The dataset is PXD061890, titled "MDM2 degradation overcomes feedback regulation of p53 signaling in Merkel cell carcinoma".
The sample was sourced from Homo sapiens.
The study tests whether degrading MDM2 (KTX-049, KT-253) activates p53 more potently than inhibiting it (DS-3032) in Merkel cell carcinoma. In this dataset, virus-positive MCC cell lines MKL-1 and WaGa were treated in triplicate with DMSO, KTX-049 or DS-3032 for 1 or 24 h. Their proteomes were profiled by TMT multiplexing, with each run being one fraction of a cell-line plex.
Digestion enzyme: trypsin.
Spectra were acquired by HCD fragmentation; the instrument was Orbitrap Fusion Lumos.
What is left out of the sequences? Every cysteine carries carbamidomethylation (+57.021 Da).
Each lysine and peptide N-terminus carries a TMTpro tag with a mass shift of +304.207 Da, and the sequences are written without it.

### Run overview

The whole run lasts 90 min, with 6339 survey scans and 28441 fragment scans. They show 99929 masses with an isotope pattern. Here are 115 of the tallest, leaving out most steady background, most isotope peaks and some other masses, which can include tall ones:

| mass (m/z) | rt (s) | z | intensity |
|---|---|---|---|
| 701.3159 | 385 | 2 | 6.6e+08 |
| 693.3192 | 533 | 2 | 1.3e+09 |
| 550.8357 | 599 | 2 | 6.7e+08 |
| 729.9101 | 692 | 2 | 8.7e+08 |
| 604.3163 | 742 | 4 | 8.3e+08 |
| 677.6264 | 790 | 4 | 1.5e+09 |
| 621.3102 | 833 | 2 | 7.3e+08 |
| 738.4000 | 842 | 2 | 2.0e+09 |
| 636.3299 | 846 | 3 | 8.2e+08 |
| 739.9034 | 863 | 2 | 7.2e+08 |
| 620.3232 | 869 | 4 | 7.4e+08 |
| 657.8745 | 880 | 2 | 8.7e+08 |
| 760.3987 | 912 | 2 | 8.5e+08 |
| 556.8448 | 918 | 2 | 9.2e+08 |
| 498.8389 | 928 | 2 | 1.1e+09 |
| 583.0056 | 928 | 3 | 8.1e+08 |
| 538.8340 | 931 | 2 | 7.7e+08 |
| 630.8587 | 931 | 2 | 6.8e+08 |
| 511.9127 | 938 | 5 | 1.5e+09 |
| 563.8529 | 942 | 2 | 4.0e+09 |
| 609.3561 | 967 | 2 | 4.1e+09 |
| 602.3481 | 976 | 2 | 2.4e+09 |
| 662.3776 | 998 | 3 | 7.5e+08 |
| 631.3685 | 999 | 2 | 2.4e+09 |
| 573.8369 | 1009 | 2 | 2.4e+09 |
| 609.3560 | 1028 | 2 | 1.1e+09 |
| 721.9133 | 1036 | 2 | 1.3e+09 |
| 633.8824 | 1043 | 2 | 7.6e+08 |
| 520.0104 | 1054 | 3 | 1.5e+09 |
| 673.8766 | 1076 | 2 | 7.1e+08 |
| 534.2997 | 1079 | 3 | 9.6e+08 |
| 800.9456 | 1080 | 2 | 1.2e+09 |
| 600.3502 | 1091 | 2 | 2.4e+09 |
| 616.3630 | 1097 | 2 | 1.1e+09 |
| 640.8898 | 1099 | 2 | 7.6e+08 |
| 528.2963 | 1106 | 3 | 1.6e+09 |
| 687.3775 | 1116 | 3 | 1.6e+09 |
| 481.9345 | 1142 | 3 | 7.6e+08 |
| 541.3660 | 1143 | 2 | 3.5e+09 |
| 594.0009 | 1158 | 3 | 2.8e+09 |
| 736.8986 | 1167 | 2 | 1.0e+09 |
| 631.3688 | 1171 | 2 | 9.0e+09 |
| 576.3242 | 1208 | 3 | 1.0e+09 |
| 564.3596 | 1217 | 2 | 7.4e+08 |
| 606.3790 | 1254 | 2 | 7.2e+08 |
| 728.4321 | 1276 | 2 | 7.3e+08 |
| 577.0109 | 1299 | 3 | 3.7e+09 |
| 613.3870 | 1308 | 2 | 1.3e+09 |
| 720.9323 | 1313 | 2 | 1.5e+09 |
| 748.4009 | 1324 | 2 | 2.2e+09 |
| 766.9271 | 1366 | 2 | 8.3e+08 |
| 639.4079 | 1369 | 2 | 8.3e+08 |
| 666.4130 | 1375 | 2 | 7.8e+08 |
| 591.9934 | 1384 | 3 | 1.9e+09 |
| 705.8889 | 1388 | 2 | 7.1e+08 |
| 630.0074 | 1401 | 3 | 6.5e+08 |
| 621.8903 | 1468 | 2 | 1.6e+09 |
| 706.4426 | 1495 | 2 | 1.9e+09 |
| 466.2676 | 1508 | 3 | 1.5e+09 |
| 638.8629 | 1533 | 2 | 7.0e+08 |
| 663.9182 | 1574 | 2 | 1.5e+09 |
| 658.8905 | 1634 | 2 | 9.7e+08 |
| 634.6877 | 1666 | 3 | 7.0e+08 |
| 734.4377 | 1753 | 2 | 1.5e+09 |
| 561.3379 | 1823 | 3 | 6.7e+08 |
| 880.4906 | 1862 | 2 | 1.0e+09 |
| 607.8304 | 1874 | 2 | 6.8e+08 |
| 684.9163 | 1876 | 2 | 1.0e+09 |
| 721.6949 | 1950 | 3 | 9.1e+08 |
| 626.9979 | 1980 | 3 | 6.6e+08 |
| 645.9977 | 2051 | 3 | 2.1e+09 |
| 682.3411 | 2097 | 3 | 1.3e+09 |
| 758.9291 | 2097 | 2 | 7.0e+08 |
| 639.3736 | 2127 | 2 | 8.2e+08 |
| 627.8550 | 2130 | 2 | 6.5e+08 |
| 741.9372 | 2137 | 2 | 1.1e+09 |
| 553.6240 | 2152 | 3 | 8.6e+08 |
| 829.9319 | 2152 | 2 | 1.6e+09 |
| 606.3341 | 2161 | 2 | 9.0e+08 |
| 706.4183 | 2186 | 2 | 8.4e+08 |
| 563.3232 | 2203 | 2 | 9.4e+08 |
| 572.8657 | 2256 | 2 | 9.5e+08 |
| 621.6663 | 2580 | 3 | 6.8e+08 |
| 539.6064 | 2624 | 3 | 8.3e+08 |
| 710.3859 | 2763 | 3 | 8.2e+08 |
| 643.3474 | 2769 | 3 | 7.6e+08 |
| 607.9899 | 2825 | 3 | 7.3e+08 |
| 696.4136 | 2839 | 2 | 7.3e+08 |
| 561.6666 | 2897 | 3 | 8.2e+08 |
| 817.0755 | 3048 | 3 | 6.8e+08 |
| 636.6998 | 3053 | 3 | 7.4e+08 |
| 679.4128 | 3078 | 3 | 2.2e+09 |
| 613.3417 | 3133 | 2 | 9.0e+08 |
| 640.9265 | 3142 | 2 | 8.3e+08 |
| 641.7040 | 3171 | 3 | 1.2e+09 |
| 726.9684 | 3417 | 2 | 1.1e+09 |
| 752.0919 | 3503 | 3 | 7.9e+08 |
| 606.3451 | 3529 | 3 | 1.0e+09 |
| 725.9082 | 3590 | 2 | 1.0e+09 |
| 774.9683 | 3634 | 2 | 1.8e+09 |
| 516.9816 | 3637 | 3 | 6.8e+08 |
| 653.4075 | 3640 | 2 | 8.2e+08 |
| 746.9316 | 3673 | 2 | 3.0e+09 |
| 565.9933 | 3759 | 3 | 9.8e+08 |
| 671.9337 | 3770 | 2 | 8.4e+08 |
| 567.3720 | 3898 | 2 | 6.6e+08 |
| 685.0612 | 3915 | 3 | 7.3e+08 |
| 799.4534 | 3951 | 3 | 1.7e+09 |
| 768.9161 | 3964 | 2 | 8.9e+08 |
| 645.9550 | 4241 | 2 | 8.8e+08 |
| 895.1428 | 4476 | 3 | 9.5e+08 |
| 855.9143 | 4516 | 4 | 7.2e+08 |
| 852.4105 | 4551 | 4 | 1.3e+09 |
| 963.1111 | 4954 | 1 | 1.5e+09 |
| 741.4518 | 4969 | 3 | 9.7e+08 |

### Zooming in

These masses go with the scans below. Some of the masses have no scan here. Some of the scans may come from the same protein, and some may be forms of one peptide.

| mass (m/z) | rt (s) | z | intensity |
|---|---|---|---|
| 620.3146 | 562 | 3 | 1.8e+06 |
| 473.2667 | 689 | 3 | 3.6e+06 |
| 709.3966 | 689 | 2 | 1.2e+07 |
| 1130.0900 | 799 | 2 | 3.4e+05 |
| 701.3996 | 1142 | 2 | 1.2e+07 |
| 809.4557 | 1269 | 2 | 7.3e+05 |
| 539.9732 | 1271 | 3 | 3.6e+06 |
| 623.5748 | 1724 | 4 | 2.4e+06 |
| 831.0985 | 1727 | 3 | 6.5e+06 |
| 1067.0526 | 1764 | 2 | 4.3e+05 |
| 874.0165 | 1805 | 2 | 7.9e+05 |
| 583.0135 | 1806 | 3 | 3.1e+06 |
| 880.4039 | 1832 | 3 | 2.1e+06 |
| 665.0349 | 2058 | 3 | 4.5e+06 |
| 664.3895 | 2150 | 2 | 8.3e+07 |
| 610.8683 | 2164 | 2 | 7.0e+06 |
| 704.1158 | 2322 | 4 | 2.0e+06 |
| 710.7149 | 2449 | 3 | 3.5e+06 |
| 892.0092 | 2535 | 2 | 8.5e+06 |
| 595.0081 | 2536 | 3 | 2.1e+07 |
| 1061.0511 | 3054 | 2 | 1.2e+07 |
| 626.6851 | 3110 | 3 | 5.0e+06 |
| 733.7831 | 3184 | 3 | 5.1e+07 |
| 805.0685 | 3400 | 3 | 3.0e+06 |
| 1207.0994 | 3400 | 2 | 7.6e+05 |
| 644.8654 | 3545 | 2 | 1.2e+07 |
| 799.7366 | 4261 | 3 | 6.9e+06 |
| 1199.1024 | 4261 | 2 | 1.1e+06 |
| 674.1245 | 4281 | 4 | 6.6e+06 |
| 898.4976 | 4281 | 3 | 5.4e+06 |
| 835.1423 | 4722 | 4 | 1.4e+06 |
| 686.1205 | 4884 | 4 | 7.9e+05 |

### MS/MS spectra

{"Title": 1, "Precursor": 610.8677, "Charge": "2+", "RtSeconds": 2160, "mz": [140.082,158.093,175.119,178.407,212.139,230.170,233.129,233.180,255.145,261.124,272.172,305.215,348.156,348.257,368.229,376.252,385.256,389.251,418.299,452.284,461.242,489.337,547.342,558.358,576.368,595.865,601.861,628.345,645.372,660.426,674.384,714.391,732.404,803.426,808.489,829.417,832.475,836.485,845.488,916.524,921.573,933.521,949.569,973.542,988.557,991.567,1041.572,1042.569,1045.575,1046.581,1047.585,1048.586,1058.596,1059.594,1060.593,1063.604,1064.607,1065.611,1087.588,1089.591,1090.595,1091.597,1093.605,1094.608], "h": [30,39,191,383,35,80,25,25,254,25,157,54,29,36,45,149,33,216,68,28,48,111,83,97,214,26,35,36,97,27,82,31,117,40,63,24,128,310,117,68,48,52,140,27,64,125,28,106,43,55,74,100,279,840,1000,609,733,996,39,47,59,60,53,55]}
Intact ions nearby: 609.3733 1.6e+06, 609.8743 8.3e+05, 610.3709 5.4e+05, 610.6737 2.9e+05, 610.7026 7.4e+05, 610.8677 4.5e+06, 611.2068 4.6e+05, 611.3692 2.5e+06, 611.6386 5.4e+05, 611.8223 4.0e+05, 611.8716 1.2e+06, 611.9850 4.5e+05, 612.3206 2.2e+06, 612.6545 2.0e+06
Call: AISPYLPR
Match probability: 99%
Alternatives: none in contention
Protein: Vacuolar protein sorting-associated protein 41 homolog (VPS41, P49754)
Matched peaks: 175.119 y1; 272.172 y2; 385.256 y3; 645.372 y5; 732.404 y6; 845.488 y7; 376.252 b1; 489.337 b2; 576.368 b3; 836.485 b5; 949.569 b6; 158.093 y1-NH3; 255.145 y2-NH3; 368.229 y3-NH3; 628.345 y5-NH3; 714.391 y6-H2O; 558.358 b3-H2O; 348.257 a1; 808.489 a5; 921.573 a6; 601.861 precursor-H2O 2+; 348.156 int(SPY); 461.242 int(ISPY); 305.215 whole tag

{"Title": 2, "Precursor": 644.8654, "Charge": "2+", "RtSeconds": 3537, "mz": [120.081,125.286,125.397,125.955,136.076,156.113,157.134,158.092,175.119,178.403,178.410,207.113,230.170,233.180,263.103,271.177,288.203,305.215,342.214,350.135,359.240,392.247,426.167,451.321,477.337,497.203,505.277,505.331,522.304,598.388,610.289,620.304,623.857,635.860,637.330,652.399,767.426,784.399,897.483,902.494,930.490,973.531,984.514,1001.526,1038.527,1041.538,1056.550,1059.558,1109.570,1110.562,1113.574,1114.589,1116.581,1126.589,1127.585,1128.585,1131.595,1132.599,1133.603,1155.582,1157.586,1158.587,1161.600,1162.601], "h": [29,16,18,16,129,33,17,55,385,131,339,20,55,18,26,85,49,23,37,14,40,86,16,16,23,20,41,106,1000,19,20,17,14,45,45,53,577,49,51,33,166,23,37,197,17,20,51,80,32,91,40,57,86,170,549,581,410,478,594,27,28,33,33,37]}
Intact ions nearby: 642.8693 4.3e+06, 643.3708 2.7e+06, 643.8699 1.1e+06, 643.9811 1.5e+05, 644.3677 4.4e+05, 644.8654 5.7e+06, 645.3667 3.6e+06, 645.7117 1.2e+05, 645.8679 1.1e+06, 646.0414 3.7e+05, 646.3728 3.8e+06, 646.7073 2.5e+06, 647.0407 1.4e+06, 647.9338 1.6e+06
Call: SIFDYALR
Match probability: 99%
Alternatives: none in contention
Protein: Phosphoinositide 3-kinase regulatory subunit 4 (PIK3R4, Q99570)
Matched peaks: 175.119 y1; 288.203 y2; 359.240 y3; 522.304 y4; 637.330 y5; 784.399 y6; 897.483 y7; 392.247 b1; 505.331 b2; 652.399 b3; 767.426 b4; 930.490 b5; 1001.526 b6; 158.092 y1-NH3; 271.177 y2-NH3; 342.214 y3-NH3; 505.277 y4-NH3; 620.304 y5-NH3; 477.337 a2; 902.494 a5; 973.531 a6; 635.860 precursor-H2O 2+; 263.103 int(FD); 350.135 int(DYA); 426.167 int(FDY); 497.203 int(FDYA); 120.081 imm. F; 136.076 imm. Y; 305.215 whole tag

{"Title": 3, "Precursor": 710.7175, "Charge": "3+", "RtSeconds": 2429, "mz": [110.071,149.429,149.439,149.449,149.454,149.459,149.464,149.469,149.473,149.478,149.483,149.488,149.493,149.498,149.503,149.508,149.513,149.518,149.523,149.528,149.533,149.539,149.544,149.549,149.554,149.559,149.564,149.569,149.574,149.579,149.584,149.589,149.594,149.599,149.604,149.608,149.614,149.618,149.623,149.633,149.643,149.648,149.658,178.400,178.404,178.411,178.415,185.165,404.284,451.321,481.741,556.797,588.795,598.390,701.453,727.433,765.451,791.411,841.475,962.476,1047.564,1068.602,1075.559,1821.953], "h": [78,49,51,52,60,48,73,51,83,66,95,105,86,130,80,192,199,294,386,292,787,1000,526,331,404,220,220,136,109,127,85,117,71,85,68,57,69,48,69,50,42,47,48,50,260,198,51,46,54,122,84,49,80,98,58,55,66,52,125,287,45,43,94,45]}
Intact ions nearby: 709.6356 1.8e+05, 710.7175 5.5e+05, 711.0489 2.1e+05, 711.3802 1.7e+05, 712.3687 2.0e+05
Call: VM(+15.99)ITHCNLNEFK
Match probability: 90%
Alternatives: none in contention
Protein: N-acetylgalactosaminyltransferase 7 (GALNT7, Q86SF2)
Matched peaks: 451.321 y1; 598.390 y2; 727.433 y3; 841.475 y4; 1068.602 y6; 404.284 b1; 765.451 b4; 588.795 b7 2+; 701.453 b4-CH4SO; 110.071 imm. H

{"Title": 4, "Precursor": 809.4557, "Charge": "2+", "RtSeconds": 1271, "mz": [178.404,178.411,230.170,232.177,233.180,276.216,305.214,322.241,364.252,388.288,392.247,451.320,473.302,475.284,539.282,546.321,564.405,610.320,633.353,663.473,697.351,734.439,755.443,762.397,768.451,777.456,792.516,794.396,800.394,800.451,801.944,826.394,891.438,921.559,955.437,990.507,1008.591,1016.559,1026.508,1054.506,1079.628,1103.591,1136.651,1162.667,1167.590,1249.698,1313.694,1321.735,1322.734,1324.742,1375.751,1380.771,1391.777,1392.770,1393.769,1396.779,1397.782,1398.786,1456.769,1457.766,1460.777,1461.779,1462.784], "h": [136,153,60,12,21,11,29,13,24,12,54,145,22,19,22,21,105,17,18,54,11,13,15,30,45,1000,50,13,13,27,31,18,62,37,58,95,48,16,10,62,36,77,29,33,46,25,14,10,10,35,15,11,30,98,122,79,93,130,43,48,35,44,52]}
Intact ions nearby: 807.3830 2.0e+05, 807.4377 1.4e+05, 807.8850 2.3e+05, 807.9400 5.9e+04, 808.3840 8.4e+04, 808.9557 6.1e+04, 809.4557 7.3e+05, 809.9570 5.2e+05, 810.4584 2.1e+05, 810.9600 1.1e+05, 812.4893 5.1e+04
Call: SM(+15.99)ASEEVLK
Match probability: 99%
Alternatives: none in contention
Protein: Nuclear pore complex protein Nup50 (NUP50, Q9UKX7)
Matched peaks: 451.320 y1; 564.405 y2; 663.473 y3; 792.516 y4; 921.559 y5; 1008.591 y6; 1079.628 y7; 392.247 b1; 539.282 b2; 610.320 b3; 697.351 b4; 826.394 b5; 955.437 b6; 1054.506 b7; 1167.590 b8; 1162.667 y8-CH4SO; 475.284 b2-CH4SO; 546.321 b3-CH4SO; 633.353 b4-CH4SO; 762.397 b5-CH4SO; 891.438 b6-CH4SO; 990.507 b7-CH4SO; 1103.591 b8-CH4SO; 364.252 a1; 1026.508 a7; 777.456 precursor-CH4SO 2+; 800.451 precursor-H2O 2+; 305.214 whole tag

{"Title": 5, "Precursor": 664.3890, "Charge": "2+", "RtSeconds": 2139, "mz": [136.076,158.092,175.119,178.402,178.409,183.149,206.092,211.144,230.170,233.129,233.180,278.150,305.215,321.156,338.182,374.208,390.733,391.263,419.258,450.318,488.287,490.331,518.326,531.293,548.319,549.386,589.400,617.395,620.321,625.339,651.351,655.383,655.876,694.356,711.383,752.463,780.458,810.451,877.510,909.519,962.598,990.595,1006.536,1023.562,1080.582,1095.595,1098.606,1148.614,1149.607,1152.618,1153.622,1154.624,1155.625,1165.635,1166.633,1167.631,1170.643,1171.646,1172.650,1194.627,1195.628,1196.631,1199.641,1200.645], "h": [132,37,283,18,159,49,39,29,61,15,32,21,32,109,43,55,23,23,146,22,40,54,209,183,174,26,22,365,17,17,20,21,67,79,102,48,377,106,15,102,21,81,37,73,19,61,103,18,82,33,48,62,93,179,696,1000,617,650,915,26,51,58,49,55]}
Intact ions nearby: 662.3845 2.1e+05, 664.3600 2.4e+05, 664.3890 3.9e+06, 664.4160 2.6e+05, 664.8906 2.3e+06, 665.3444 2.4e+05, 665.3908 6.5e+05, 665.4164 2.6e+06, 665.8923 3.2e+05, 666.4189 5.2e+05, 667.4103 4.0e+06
Call: NVVYPLYR
Match probability: 99%
Alternatives: none in contention
Protein: Large ribosomal subunit protein uL23m (MRPL23, Q16540)
Matched peaks: 175.119 y1; 338.182 y2; 548.319 y4; 711.383 y5; 810.451 y6; 909.519 y7; 419.258 b1; 518.326 b2; 617.395 b3; 780.458 b4; 877.510 b5; 990.595 b6; 158.092 y1-NH3; 321.156 y2-NH3; 531.293 y4-NH3; 694.356 y5-NH3; 391.263 a1; 490.331 a2; 589.400 a3; 752.463 a4; 962.598 a6; 655.383 precursor-H2O 2+; 655.876 precursor-NH3 2+; 374.208 int(YPL); 136.076 imm. Y; 305.215 whole tag

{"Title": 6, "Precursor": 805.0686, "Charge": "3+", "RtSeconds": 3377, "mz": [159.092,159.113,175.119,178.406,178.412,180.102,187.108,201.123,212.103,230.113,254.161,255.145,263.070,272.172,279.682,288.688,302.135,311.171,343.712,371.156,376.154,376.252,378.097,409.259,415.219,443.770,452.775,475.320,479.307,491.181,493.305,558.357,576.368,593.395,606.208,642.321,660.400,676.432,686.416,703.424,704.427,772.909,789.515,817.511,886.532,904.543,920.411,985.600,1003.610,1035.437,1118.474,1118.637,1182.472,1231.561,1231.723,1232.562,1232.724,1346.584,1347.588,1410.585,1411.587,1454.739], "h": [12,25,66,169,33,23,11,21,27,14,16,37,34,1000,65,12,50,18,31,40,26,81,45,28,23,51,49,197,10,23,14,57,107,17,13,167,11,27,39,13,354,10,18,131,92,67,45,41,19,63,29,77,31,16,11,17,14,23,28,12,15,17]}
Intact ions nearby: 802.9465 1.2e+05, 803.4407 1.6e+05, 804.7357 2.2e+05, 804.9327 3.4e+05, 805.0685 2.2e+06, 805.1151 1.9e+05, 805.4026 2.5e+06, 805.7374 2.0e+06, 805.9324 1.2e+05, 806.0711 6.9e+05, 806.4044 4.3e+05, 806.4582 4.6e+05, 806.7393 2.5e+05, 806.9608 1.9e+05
Call: AVTQISVDLM(+15.99)DDYPASDPR
Match probability: 99%
Alternatives: none in contention
Protein: Nuclear pore complex protein Nup133 (NUP133, Q8WUM0)
Matched peaks: 175.119 y1; 272.172 y2; 642.321 y6; 920.411 y8; 1035.437 y9; 1182.472 y10; 1410.585 y12; 376.252 b1; 475.320 b2; 576.368 b3; 704.427 b4; 817.511 b5; 904.543 b6; 1003.610 b7; 1118.637 b8; 1231.723 b9; 254.161 y2-H2O; 255.145 y2-NH3; 1118.474 y10-CH4SO; 1231.561 y11-CH4SO; 1346.584 y12-CH4SO; 558.357 b3-H2O; 686.416 b4-H2O; 886.532 b6-H2O; 985.600 b7-H2O; 676.432 a4; 789.515 a5; 159.113 int(SV-CO); 187.108 int(SV); 201.123 int(VT); 212.103 int(TQ-H2O); 230.113 int(TQ); 263.070 int(M(+15.99)D); 302.135 int(SVD); 371.156 int(PASD); 376.154 int(DLM(+15.99)); 378.097 int(M(+15.99)DD); 415.219 int(ISVD); 491.181 int(DLM(+15.99)D); 1232.562 y11-CH4SO M+1; 1232.724 b9 M+1; 1347.588 y12-CH4SO M+1; 1411.587 y12 M+1

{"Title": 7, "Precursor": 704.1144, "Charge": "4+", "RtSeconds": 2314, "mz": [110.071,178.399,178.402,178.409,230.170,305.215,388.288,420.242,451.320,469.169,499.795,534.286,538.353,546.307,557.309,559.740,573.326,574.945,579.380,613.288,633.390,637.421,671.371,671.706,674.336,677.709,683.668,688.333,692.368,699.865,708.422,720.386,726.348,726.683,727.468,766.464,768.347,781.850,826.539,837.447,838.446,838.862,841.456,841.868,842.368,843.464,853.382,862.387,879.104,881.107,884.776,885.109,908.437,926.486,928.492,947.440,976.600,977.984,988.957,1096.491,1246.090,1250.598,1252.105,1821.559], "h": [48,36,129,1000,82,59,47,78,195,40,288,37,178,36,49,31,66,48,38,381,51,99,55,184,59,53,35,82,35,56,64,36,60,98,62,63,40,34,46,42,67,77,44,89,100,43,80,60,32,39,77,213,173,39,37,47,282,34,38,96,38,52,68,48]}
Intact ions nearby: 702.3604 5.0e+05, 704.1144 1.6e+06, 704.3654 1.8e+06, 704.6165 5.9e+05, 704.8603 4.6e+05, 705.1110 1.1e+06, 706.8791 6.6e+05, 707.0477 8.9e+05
Call: DNWSSSDGKDDPIEVSK plus a sodium ion in place of a proton (+21.982 Da), site not determined
Match probability: 90%
Alternatives: none in contention
Protein: Nuclear pore complex protein Nup133 (NUP133, Q8WUM0)
Matched peaks: 451.320 y1; 538.353 y2; 637.421 y3; 499.795 y6 2+; 557.309 y7 2+; 573.326 y10 3+; 420.242 b1; 534.286 b2; 1096.491 b7; 908.437 b11 2+; 692.368 a3; 699.865 precursor-NH3 4+; 720.386 int(DGKD); 305.215 whole tag

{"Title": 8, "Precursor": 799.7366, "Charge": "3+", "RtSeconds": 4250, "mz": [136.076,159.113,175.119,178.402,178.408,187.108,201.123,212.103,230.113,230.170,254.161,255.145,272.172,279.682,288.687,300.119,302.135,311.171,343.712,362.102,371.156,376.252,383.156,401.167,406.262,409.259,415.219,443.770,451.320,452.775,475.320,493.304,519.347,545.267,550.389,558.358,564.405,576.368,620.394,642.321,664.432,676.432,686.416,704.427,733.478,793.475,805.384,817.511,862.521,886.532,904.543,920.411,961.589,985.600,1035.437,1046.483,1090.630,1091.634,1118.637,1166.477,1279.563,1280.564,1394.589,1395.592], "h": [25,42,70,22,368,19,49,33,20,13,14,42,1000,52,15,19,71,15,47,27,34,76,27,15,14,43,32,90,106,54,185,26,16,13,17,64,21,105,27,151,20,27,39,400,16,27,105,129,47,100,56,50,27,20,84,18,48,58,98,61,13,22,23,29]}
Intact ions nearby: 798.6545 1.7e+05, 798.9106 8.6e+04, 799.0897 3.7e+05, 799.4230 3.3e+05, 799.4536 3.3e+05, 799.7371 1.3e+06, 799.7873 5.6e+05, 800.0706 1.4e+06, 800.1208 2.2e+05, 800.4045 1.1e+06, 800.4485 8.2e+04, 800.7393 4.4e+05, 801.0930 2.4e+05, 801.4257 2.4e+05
Against scan 6, this peptide measures about 16.00 Da lighter. The peaks in common include that scan's b5, b6, b8, y1, y2, y6, y8 and y9. Moved by the same mass: scan 6's y10 to 1166.477, y12 to 1394.589.
Call: AVTQISVDLMDDYPASDPR
Match probability: 99%
Alternatives: none in contention
Protein: Nuclear pore complex protein Nup133 (NUP133, Q8WUM0)
Matched peaks: 175.119 y1; 272.172 y2; 545.267 y5; 642.321 y6; 805.384 y7; 920.411 y8; 1035.437 y9; 1166.477 y10; 1279.563 y11; 1394.589 y12; 376.252 b1; 475.320 b2; 576.368 b3; 704.427 b4; 817.511 b5; 904.543 b6; 1118.637 b8; 254.161 y2-H2O; 255.145 y2-NH3; 558.358 b3-H2O; 686.416 b4-H2O; 886.532 b6-H2O; 985.600 b7-H2O; 676.432 a4; 159.113 int(SV-CO); 187.108 int(SV); 201.123 int(VT); 212.103 int(TQ-H2O); 230.113 int(TQ); 300.119 int(SDP); 302.135 int(SVD); 362.102 int(MDD); 371.156 int(PASD); 415.219 int(ISVD); 136.076 imm. Y; 1395.592 y12 M+1
Probable second peptide in the scan: TITLEVEPSDTIENVK/3 at m/z 799.45, with 451.320 y1; 519.347 b2; 550.389 y2; 620.394 b3; 664.432 y3; 733.478 b4; 793.475 y4; 862.521 b5; 961.589 b6; 1090.630 b7

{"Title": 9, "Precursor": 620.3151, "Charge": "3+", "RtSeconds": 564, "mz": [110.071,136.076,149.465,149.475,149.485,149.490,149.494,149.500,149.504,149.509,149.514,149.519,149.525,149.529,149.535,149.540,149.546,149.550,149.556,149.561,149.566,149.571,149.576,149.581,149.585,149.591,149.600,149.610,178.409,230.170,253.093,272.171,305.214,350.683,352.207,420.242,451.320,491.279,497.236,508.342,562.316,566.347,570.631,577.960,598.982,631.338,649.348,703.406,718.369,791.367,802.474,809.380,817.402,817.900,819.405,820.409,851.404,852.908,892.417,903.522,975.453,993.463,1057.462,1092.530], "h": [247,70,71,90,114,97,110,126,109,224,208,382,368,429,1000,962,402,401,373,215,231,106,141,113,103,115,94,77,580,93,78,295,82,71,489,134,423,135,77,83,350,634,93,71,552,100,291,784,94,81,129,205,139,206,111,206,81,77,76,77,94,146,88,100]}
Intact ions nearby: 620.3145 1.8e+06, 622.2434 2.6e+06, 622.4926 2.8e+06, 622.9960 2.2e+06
Call: DAASCM(+15.99)TVHDK
Match probability: 99%
Alternatives: none in contention
Protein: Vacuolar protein sorting-associated protein 41 homolog (VPS41, P49754)
Matched peaks: 451.320 y1; 566.347 y2; 703.406 y3; 352.207 y3 2+; 802.474 y4; 903.522 y5; 420.242 b1; 491.279 b2; 562.316 b3; 649.348 b4; 809.380 b5; 1057.462 b7; 631.338 b4-H2O; 791.367 b5-H2O; 892.417 b6-CH4SO; 993.463 b7-CH4SO; 1092.530 b8-CH4SO; 598.982 precursor-CH4SO 3+; 110.071 imm. H; 305.214 whole tag

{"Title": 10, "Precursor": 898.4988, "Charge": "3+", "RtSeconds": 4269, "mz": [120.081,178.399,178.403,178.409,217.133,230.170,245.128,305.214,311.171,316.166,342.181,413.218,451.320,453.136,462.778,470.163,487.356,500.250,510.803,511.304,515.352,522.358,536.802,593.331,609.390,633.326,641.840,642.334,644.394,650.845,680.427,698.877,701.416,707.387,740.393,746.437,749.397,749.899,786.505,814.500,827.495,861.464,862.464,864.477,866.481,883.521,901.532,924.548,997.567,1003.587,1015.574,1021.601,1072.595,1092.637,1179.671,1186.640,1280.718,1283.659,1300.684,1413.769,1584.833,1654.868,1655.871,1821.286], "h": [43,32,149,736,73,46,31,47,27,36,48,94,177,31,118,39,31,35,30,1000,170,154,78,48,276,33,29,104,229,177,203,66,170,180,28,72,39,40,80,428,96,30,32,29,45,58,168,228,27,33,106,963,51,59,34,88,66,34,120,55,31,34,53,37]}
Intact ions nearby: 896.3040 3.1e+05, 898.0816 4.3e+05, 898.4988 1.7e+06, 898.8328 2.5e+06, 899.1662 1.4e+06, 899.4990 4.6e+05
Call: PLEGLSNGNNITSAPPFASAK
Match probability: 99%
Alternatives: none in contention
Protein: Nuclear pore complex protein Nup50 (NUP50, Q9UKX7)
Matched peaks: 451.320 y1; 522.358 y2; 609.390 y3; 680.427 y4; 827.495 y5; 924.548 y6; 462.778 y6 2+; 1021.601 y7; 511.304 y7 2+; 1092.637 y8; 1179.671 y9; 1280.718 y10; 515.352 b2; 644.394 b3; 701.416 b4; 814.500 b5; 901.532 b6; 1015.574 b7; 1072.595 b8; 1186.640 b9; 1300.684 b10; 1413.769 b11; 1003.587 y7-H2O; 883.521 b6-H2O; 997.567 b7-H2O; 1283.659 b10-NH3; 1584.833 b13-NH3; 1654.868 b14-H2O; 1655.871 b14-NH3; 487.356 a2; 786.505 a5; 217.133 int(PF-CO); 245.128 int(PF); 316.166 int(PFA); 342.181 int(PPF); 413.218 int(APPF); 500.250 int(PPFAS); 120.081 imm. F; 305.214 whole tag

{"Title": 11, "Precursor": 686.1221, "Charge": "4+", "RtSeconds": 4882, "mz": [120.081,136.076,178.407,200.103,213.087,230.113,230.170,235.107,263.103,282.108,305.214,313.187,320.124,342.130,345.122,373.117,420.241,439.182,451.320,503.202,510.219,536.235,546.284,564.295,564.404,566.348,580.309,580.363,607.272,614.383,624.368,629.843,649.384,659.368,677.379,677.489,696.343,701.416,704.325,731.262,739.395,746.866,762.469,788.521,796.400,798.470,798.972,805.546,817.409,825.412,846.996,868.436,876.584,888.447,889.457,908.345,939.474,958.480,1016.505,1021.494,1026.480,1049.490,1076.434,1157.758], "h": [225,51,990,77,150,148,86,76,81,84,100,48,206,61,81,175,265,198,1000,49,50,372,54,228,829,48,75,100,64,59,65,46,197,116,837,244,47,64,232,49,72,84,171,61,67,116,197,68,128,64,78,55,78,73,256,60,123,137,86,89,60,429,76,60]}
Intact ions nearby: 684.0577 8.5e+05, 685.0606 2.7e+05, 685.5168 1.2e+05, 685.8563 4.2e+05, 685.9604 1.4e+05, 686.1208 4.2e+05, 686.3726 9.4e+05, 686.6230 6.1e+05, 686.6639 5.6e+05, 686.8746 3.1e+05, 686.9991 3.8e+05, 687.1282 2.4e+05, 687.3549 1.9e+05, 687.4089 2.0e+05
Call: N(+0.98)GSLPDCPPPEDPAIAQLLK
Match probability: 99%
Alternatives: none in contention
Protein: Phosphoinositide 3-kinase regulatory subunit 4 (PIK3R4, Q99570)
Matched peaks: 451.320 y1; 564.404 y2; 677.489 y3; 805.546 y4; 876.584 y5; 1157.758 y8; 701.416 y10 2+; 798.470 y12 2+; 846.996 y13 2+; 420.241 b1; 564.295 b3; 677.379 b4; 889.457 b6; 1049.490 b7; 788.521 y4-NH3; 546.284 b3-H2O; 659.368 b4-H2O; 649.384 a4; 1021.494 a7; 200.103 int(AQ); 213.087 int(PD); 313.187 int(IAQ); 342.130 int(PED); 373.117 int(PDC); 439.182 int(PPED); 510.219 int(PEDPA); 536.235 int(PPPED); 607.272 int(PPEDPA); 305.214 whole tag; 798.972 y12 2+ M+1

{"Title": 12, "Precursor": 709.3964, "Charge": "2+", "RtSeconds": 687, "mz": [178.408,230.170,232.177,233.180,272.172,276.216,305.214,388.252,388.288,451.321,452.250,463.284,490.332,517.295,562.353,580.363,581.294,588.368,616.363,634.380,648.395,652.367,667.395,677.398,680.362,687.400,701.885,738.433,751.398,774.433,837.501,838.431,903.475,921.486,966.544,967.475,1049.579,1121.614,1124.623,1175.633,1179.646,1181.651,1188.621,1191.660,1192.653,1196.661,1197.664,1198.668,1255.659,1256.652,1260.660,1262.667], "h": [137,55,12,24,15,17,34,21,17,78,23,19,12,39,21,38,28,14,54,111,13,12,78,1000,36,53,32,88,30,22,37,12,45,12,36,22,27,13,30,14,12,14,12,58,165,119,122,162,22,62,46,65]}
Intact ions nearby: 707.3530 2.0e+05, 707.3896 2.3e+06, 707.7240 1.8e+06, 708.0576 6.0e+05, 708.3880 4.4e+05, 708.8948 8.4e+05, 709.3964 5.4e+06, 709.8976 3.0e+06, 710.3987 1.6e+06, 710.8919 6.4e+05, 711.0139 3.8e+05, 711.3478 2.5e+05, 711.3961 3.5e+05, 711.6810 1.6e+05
Call: M(+15.99)EVASEK
Match probability: 99%
Alternatives: none in contention
Protein: Nuclear pore complex protein Nup50 (NUP50, Q9UKX7)
Matched peaks: 451.321 y1; 580.363 y2; 667.395 y3; 738.433 y4; 837.501 y5; 966.544 y6; 452.250 b1; 581.294 b2; 680.362 b3; 751.398 b4; 838.431 b5; 967.475 b6; 562.353 y2-H2O; 517.295 b2-CH4SO; 616.363 b3-CH4SO; 687.400 b4-CH4SO; 774.433 b5-CH4SO; 903.475 b6-CH4SO; 652.367 a3; 677.398 precursor-CH4SO 2+; 305.214 whole tag

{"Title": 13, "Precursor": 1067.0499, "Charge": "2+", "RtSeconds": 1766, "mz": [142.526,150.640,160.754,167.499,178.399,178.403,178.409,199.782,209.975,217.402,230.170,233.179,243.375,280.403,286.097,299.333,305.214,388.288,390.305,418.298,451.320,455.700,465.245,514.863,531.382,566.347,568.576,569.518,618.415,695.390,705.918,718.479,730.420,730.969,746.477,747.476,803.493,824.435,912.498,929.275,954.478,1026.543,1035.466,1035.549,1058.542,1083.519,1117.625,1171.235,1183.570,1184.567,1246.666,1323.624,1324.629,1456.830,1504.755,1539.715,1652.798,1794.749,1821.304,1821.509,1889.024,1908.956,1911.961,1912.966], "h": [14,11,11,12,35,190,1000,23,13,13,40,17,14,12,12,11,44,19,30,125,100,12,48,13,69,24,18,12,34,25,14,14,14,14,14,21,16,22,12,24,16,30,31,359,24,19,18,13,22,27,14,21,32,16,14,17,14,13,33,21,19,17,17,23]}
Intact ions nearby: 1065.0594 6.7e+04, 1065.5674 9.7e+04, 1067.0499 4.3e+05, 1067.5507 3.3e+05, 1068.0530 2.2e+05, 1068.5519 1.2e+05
Call: LLSQGM(+15.99)TEEEEDK
Match probability: 99%
Alternatives: none in contention
Protein: Phosphoinositide 3-kinase regulatory subunit 4 (PIK3R4, Q99570)
Matched peaks: 451.320 y1; 566.347 y2; 695.390 y3; 824.435 y4; 1183.570 y7; 418.298 b1; 531.382 b2; 618.415 b3; 746.477 b4; 803.493 b5; 1323.624 y9-CH4SO; 390.305 a1; 718.479 a4; 1058.542 precursor-NH3 2+; 305.214 whole tag; 1184.567 y7 M+1; 1324.629 y9-CH4SO M+1

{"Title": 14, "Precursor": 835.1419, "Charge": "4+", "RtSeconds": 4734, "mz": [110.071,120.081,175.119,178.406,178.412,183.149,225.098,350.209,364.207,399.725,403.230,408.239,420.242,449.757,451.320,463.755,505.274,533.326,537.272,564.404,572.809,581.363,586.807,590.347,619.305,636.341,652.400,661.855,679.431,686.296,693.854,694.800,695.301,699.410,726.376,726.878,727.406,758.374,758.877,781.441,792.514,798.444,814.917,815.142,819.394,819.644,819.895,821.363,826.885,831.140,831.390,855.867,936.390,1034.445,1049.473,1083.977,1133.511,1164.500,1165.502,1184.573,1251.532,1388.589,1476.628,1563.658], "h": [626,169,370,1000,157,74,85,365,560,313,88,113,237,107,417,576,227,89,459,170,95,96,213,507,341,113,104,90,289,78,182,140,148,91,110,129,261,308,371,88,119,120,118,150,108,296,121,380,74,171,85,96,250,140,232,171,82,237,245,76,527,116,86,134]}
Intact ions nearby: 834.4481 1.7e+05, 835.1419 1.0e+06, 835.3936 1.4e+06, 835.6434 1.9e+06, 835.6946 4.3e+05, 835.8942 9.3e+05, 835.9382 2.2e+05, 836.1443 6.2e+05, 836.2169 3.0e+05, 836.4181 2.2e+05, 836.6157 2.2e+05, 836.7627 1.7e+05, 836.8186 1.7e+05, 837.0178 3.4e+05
Call: DLGHAQM(+15.99)VVDELFSSHSDLDSDSELDR
Match probability: 99%
Alternatives: none in contention
Protein: Nuclear pore complex protein Nup133 (NUP133, Q8WUM0)
Matched peaks: 175.119 y1; 403.230 y3; 619.305 y5; 821.363 y7; 936.390 y8; 1049.473 y9; 1164.500 y10; 1251.532 y11; 1388.589 y12; 694.800 y12 2+; 420.242 b1; 533.326 b2; 590.347 b3; 727.406 b4; 364.207 b4 2+; 798.444 b5; 399.725 b5 2+; 463.755 b6 2+; 537.272 b7 2+; 586.807 b8 2+; 636.341 b9 2+; 693.854 b10 2+; 758.374 b11 2+; 814.917 b12 2+; 699.410 a4; 225.098 int(SH); 110.071 imm. H; 120.081 imm. F; 695.301 y12 2+ M+1; 758.877 b11 2+ M+1; 1165.502 y10 M+1

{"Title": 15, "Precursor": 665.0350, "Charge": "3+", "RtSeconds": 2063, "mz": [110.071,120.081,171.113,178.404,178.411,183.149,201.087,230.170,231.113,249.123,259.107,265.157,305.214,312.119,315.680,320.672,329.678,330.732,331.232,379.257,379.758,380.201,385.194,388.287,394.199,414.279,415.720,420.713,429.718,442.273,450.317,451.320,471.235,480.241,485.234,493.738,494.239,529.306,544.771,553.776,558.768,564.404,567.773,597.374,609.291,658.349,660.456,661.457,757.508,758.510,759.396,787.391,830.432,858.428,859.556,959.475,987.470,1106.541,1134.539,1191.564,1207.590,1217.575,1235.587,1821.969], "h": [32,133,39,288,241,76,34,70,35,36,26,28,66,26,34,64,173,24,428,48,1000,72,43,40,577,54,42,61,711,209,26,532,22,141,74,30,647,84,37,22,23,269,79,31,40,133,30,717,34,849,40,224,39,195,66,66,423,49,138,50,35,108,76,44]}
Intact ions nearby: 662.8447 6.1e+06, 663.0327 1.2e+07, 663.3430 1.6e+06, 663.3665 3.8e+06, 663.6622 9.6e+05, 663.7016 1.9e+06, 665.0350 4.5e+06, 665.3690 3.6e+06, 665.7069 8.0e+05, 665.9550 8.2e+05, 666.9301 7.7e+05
Call: HSEEAEFTPPLK
Match probability: 99%
Alternatives: none in contention
Protein: DNA-directed RNA polymerase I subunit RPA43 (POLR1F, Q3B726)
Matched peaks: 451.320 y1; 564.404 y2; 661.457 y3; 331.232 y3 2+; 758.510 y4; 379.758 y4 2+; 859.556 y5; 442.273 b1; 529.306 b2; 265.157 b2 2+; 658.349 b3; 329.678 b3 2+; 787.391 b4; 394.199 b4 2+; 858.428 b5; 429.718 b5 2+; 987.470 b6; 494.239 b6 2+; 1134.539 b7; 567.773 b7 2+; 1235.587 b8; 320.672 b3-H2O 2+; 385.194 b4-H2O 2+; 420.713 b5-H2O 2+; 485.234 b6-H2O 2+; 558.768 b7-H2O 2+; 1217.575 b8-H2O; 609.291 b8-H2O 2+; 414.279 a1; 759.396 a4; 830.432 a5; 959.475 a6; 1106.541 a7; 1207.590 a8; 201.087 int(EA); 231.113 int(FT-H2O); 249.123 int(FT); 110.071 imm. H; 120.081 imm. F; 305.214 whole tag

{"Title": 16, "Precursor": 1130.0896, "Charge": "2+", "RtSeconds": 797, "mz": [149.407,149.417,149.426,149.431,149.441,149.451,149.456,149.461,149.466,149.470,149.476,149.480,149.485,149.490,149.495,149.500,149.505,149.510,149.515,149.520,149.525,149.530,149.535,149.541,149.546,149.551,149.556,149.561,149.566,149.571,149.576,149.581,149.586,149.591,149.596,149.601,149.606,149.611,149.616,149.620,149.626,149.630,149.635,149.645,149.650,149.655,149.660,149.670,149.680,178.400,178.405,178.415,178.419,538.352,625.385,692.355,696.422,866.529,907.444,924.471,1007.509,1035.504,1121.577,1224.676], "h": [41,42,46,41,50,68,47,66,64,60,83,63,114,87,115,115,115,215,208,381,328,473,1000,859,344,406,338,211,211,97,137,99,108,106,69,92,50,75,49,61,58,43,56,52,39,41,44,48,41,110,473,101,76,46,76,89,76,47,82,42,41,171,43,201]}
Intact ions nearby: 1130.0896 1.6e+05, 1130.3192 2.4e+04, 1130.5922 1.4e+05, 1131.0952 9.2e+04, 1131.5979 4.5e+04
Call: TNGDSQQPSSSGLASSK
Match probability: 90%
Alternatives: none in contention
Protein: Nuclear pore complex protein Nup50 (NUP50, Q9UKX7)
Matched peaks: 538.352 y2; 625.385 y3; 696.422 y4; 866.529 y6; 1224.676 y10; 692.355 b4; 907.444 b6; 1035.504 b7; 1007.509 a7; 1121.577 precursor-NH3 2+

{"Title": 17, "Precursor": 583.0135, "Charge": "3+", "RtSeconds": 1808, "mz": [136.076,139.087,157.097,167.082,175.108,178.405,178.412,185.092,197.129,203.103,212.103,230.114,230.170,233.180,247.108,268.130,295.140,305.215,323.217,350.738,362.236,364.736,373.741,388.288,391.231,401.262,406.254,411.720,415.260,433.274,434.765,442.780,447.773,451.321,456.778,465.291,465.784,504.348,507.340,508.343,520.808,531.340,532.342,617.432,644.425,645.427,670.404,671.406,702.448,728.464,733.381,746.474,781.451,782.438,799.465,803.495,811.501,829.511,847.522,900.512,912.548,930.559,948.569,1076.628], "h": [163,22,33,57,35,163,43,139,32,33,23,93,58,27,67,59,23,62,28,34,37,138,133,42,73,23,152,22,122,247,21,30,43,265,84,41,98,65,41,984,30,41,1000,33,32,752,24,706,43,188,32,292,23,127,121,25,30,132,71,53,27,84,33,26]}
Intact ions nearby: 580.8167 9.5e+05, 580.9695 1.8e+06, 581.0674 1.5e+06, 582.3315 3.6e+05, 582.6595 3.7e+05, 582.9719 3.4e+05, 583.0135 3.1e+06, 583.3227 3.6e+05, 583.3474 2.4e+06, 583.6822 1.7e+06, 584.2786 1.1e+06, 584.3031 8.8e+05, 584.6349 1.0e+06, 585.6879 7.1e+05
Call: GAVLTTTQYGK
Match probability: 99%
Alternatives: none in contention
Protein: FMR1-interacting protein NUFIP1 (NUFIP1, Q9UHK0)
Matched peaks: 451.321 y1; 508.343 y2; 671.406 y3; 799.465 y4; 900.512 y5; 362.236 b1; 433.274 b2; 532.342 b3; 645.427 b4; 746.474 b5; 847.522 b6; 948.569 b7; 1076.628 b8; 781.451 y4-H2O; 782.438 y4-NH3; 415.260 b2-H2O; 728.464 b5-H2O; 829.511 b6-H2O; 930.559 b7-H2O; 504.348 a3; 617.432 a4; 175.108 int(TT-CO); 185.092 int(TT-H2O); 203.103 int(TT); 212.103 int(TQ-H2O); 230.114 int(TQ); 136.076 imm. Y; 305.215 whole tag

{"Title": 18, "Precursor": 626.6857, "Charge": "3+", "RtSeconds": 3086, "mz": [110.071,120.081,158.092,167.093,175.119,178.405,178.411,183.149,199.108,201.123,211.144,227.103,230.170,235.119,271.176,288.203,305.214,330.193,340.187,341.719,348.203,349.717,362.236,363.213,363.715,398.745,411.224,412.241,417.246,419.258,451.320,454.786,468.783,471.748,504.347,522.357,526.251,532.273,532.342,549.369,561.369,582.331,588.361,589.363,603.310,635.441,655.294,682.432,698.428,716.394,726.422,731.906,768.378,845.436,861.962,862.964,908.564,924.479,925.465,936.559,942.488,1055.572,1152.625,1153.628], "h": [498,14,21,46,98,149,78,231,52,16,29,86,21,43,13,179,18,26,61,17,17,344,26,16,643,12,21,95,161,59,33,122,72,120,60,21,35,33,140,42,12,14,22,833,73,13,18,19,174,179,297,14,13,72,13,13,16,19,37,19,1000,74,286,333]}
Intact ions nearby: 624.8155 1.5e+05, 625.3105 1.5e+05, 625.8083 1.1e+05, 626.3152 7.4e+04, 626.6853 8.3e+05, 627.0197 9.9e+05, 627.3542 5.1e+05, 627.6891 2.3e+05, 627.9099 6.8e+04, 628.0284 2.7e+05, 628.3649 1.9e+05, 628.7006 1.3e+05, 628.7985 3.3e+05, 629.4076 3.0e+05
Call: GGLGHPLPELADELR
Match probability: 99%
Alternatives: none in contention
Protein: Semaphorin-4C (SEMA4C, Q9C0C4)
Matched peaks: 175.119 y1; 288.203 y2; 417.246 y3; 532.273 y4; 603.310 y5; 716.394 y6; 845.436 y7; 942.488 y8; 471.748 y8 2+; 1055.572 y9; 1152.625 y10; 362.236 b1; 419.258 b2; 532.342 b3; 589.363 b4; 726.422 b5; 363.715 b5 2+; 412.241 b6 2+; 936.559 b7; 468.783 b7 2+; 158.092 y1-NH3; 271.176 y2-NH3; 924.479 y8-H2O; 925.465 y8-NH3; 504.347 a3; 561.369 a4; 698.428 a5; 908.564 a7; 183.149 int(PL-CO); 199.108 int(PE-CO); 211.144 int(PL); 227.103 int(PE); 235.119 int(HP); 340.187 int(LPE); 348.203 int(HPL); 411.224 int(PELA); 526.251 int(PELAD); 655.294 int(PELADE); 110.071 imm. H; 305.214 whole tag; 1153.628 y10 M+1

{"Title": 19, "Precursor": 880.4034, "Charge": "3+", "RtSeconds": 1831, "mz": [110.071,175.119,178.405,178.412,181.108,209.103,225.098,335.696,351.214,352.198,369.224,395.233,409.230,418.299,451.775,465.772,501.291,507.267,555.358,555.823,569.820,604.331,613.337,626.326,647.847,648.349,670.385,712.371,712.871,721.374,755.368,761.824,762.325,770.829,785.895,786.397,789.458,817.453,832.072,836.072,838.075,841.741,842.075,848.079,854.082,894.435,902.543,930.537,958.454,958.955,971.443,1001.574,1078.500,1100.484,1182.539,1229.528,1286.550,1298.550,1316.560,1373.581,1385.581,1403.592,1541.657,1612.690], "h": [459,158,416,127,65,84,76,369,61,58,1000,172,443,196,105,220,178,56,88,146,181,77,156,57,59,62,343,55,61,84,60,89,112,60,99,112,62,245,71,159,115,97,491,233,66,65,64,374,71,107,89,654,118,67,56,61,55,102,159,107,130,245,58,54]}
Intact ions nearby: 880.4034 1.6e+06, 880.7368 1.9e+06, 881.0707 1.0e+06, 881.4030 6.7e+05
Call: LHDFLAHSSEESEETSS(+79.97)PPR
Match probability: 90%
Alternatives: LHDFLAHSSEESEETS(+79.97)SPPR 5%
The fragments leave the site open.
Protein: Transcriptional regulator ATRX (ATRX, P46100)
Matched peaks, assuming the first: 175.119 y1; 369.224 y3; 418.299 b1; 555.358 b2; 670.385 b3; 335.696 b3 2+; 817.453 b4; 409.230 b4 2+; 930.537 b5; 465.772 b5 2+; 1001.574 b6; 501.291 b6 2+; 569.820 b7 2+; 613.337 b8 2+; 721.374 b10 2+; 785.895 b11 2+; 958.454 b14 2+; 351.214 y3-H2O; 352.198 y3-NH3; 626.326 y6-H3PO4; 755.368 y7-H3PO4; 971.443 y9-H3PO4; 1100.484 y10-H3PO4; 1229.528 y11-H3PO4; 1316.560 y12-H3PO4; 1403.592 y13-H3PO4; 770.829 y14-H3PO4 2+; 604.331 b8-H2O 2+; 647.847 b9-H2O 2+; 712.371 b10-H2O 2+; 789.458 a4; 902.543 a5; 181.108 int(AH-CO); 209.103 int(AH); 225.098 int(HS); 110.071 imm. H; 648.349 b9-H2O 2+ M+1; 712.871 b10-H2O 2+ M+1; 786.397 b11 2+ M+1; 958.955 b14 2+ M+1

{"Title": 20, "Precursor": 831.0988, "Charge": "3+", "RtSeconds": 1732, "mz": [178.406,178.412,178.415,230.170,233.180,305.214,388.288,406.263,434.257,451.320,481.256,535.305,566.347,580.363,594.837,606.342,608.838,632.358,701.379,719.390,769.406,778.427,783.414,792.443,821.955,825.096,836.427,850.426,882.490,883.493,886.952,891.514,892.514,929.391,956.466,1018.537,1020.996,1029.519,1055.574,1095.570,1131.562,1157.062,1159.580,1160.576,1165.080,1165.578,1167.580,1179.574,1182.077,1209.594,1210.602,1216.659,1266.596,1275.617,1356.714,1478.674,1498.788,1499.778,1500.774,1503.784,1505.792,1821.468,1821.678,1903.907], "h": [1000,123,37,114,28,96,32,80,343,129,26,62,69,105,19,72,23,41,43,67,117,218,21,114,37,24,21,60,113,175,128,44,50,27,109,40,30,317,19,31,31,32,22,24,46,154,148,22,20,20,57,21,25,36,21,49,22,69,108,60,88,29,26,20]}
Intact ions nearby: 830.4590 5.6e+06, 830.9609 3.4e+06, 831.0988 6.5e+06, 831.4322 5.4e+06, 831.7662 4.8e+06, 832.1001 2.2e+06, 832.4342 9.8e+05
Call: EPTSPPFRPCPEPDEK
Match probability: 99%
Alternatives: none in contention
Protein: Semaphorin-4C (SEMA4C, Q9C0C4)
Matched peaks: 451.320 y1; 580.363 y2; 792.443 y4; 1018.537 y6; 1275.617 y8; 886.952 y12 2+; 1029.519 y15 2+; 434.257 b1; 632.358 b3; 719.390 b4; 1216.659 b8; 608.838 b8 2+; 850.426 b12 2+; 956.466 b14 2+; 1020.996 b15 2+; 701.379 b4-H2O; 406.263 a1; 825.096 precursor-H2O 3+; 305.214 whole tag
Probable second peptide in the scan: TEAYLPDDK/2 at m/z 830.46, with 535.305 b2; 566.347 y2; 606.342 b3; 769.406 b4; 778.427 y4; 882.490 b5; 891.514 y5; 1209.594 b8

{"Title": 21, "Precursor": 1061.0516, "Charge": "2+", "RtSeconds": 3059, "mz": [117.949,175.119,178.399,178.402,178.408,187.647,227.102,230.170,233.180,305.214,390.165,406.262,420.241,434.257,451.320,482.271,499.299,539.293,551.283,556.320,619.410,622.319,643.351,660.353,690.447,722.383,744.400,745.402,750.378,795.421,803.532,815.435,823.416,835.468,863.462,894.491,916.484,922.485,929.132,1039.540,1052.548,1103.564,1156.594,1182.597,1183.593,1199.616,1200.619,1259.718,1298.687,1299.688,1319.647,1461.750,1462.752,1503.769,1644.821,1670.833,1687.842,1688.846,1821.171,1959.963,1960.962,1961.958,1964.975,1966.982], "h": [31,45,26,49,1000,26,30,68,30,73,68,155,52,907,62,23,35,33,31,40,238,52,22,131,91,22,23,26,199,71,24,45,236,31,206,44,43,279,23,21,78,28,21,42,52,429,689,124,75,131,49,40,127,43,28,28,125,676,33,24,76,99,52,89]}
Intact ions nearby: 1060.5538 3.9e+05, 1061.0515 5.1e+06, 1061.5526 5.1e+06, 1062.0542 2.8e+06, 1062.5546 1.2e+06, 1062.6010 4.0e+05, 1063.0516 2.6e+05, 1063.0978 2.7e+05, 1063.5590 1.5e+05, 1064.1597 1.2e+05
Call: EPEYVPWTATSGPGGIR
Match probability: 99%
Alternatives: none in contention
Protein: Nuclear pore complex protein Nup133 (NUP133, Q8WUM0)
Matched peaks: 175.119 y1; 499.299 y5; 556.320 y6; 643.351 y7; 744.400 y8; 815.435 y9; 916.484 y10; 1199.616 y12; 1298.687 y13; 1461.750 y14; 1687.842 y16; 434.257 b1; 660.353 b3; 823.416 b4; 922.485 b5; 482.271 y5-NH3; 539.293 y6-NH3; 1182.597 y12-NH3; 406.262 a1; 795.421 a4; 894.491 a5; 390.165 int(PEY); 305.214 whole tag; 1183.593 y12-NH3 M+1

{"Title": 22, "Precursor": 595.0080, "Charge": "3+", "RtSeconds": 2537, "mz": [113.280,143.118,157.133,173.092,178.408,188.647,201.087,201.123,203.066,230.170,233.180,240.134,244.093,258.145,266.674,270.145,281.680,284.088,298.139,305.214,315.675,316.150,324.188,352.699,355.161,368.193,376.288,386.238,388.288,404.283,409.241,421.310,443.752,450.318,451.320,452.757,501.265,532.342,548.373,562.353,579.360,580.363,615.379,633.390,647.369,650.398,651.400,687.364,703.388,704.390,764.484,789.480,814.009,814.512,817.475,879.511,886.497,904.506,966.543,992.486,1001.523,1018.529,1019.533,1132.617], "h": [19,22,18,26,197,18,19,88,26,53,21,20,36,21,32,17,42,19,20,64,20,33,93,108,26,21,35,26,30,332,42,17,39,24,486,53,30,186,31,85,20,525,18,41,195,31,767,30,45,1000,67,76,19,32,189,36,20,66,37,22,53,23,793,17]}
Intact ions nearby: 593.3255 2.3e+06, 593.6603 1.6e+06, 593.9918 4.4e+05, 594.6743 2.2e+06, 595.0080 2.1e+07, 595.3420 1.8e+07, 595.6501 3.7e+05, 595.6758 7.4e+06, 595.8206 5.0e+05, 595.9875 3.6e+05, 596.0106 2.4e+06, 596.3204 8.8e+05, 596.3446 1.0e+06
Call: VQDGLSDIAEK
Match probability: 99%
Alternatives: none in contention
Protein: Transcriptional regulator ATRX (ATRX, P46100)
Matched peaks: 451.320 y1; 580.363 y2; 651.400 y3; 764.484 y4; 879.511 y5; 966.543 y6; 404.283 b1; 532.342 b2; 647.369 b3; 704.390 b4; 817.475 b5; 904.506 b6; 1019.533 b7; 1132.617 b8; 562.353 y2-H2O; 281.680 y2-H2O 2+; 633.390 y3-H2O; 687.364 b4-NH3; 886.497 b6-H2O; 1001.523 b7-H2O; 376.288 a1; 789.480 a5; 173.092 int(AE-CO); 201.087 int(AE); 201.123 int(LS); 203.066 int(SD); 240.134 int(GLS-H2O); 244.093 int(QD); 258.145 int(GLS); 298.139 int(LSD-H2O); 316.150 int(LSD); 305.214 whole tag

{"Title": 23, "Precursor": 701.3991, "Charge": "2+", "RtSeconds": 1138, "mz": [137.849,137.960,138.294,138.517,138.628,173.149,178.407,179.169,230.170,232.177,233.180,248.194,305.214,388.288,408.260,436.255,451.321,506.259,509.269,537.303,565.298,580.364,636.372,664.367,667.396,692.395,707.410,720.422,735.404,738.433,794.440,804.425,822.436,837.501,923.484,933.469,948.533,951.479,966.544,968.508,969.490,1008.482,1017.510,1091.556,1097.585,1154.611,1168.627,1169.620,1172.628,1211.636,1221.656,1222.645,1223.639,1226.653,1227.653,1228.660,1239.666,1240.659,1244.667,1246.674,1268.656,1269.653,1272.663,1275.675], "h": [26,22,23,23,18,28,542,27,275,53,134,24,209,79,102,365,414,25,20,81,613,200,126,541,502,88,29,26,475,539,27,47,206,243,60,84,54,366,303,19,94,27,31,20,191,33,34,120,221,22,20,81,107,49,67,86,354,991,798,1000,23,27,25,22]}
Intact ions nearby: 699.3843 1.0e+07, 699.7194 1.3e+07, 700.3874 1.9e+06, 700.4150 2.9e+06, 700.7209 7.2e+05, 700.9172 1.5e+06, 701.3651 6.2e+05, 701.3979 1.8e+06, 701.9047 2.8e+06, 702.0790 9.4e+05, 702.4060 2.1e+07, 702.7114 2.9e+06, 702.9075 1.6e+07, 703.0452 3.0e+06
Against scan 12, this peptide measures about 15.99 Da lighter. Shared peaks include that scan's y1, y2, y3, y4, y5 and y6. Shifted by that mass: that scan's b1 to 436.255, b2 to 565.298, b3 to 664.367, b4 to 735.404, b5 to 822.436.
Call: MEVASEK
Match probability: 99%
Alternatives: none in contention
Protein: Nuclear pore complex protein Nup50 (NUP50, Q9UKX7)
Matched peaks: 451.321 y1; 580.364 y2; 667.396 y3; 738.433 y4; 837.501 y5; 966.544 y6; 436.255 b1; 565.298 b2; 664.367 b3; 735.404 b4; 822.436 b5; 951.479 b6; 720.422 y4-H2O; 948.533 y6-H2O; 804.425 b5-H2O; 933.469 b6-H2O; 408.260 a1; 537.303 a2; 636.372 a3; 707.410 a4; 794.440 a5; 923.484 a6; 692.395 precursor-H2O 2+; 305.214 whole tag

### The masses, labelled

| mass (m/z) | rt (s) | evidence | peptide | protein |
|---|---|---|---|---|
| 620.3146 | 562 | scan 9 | DAASCM(+15.99)TVHDK | VPS41 |
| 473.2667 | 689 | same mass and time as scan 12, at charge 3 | M(+15.99)EVASEK | NUP50 |
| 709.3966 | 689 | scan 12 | M(+15.99)EVASEK | NUP50 |
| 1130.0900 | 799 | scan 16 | TNGDSQQPSSSGLASSK | NUP50 |
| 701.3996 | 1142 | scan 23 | MEVASEK | NUP50 |
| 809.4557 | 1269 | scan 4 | SM(+15.99)ASEEVLK | NUP50 |
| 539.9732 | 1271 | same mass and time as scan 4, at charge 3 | SM(+15.99)ASEEVLK | NUP50 |
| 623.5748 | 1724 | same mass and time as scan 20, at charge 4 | EPTSPPFRPCPEPDEK | SEMA4C |
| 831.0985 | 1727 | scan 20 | EPTSPPFRPCPEPDEK | SEMA4C |
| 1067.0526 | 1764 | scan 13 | LLSQGM(+15.99)TEEEEDK | PIK3R4 |
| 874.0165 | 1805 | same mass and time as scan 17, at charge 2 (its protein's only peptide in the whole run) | GAVLTTTQYGK | NUFIP1 (rests on one peptide) |
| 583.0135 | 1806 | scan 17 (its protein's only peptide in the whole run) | GAVLTTTQYGK | NUFIP1 (rests on one peptide) |
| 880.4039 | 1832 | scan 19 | LHDFLAHSSEESEETSS(+79.97)PPR (site uncertain) | ATRX |
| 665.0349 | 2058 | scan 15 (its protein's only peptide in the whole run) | HSEEAEFTPPLK | POLR1F (rests on one peptide) |
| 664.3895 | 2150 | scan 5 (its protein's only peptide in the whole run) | NVVYPLYR | MRPL23 (rests on one peptide) |
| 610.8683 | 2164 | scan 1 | AISPYLPR | VPS41 |
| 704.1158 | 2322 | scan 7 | DNWSSSDGKDDPIEVSK, carrying a sodium ion in place of a proton (+21.982 Da) at an undetermined site | NUP133 |
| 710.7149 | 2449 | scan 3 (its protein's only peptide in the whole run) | VM(+15.99)ITHCNLNEFK | GALNT7 (rests on one peptide) |
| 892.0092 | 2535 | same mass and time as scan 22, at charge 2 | VQDGLSDIAEK | ATRX |
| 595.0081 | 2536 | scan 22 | VQDGLSDIAEK | ATRX |
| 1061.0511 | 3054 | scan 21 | EPEYVPWTATSGPGGIR | NUP133 |
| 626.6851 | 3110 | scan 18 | GGLGHPLPELADELR | SEMA4C |
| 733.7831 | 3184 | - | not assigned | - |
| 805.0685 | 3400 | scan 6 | AVTQISVDLM(+15.99)DDYPASDPR | NUP133 |
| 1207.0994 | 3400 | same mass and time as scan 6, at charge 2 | AVTQISVDLM(+15.99)DDYPASDPR | NUP133 |
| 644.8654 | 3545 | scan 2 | SIFDYALR | PIK3R4 |
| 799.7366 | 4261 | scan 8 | AVTQISVDLMDDYPASDPR | NUP133 |
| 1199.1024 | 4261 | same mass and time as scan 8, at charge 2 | AVTQISVDLMDDYPASDPR | NUP133 |
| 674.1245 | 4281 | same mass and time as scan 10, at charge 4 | PLEGLSNGNNITSAPPFASAK | NUP50 |
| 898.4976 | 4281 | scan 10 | PLEGLSNGNNITSAPPFASAK | NUP50 |
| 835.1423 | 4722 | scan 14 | DLGHAQM(+15.99)VVDELFSSHSDLDSDSELDR | NUP133 |
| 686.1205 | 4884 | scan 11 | N(+0.98)GSLPDCPPPEDPAIAQLLK | PIK3R4 |

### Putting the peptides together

- Scans 1 and 9: 2 peptides of Vacuolar protein sorting-associated protein 41 homolog (VPS41, P49754). These scans cover residues 46-56 and 444-451 of its 854 residues.
- Scans 2, 11 and 13: 3 peptides of Phosphoinositide 3-kinase regulatory subunit 4 (PIK3R4, Q99570). These scans cover residues 727-734, 753-772 and 774-786 of its 1358 residues.
- Scans 4, 10, 12, 16 and 23: 4 peptides of Nuclear pore complex protein Nup50 (NUP50, Q9UKX7). These scans cover residues 28-36, 84-104, 133-149 and 251-257 of its 468 residues.
- Scans 6, 7, 8, 14 and 21: 4 peptides of Nuclear pore complex protein Nup133 (NUP133, Q8WUM0). These scans cover residues 533-578, 759-775 and 1081-1097 of its 1156 residues.
- Scans 18 and 20: 2 peptides of Semaphorin-4C (SEMA4C, Q9C0C4). These scans cover residues 714-729 and 800-814 of its 833 residues.
- Scans 19 and 22: 2 peptides of Transcriptional regulator ATRX (ATRX, P46100). These scans cover residues 18-37 and 957-967 of its 2492 residues.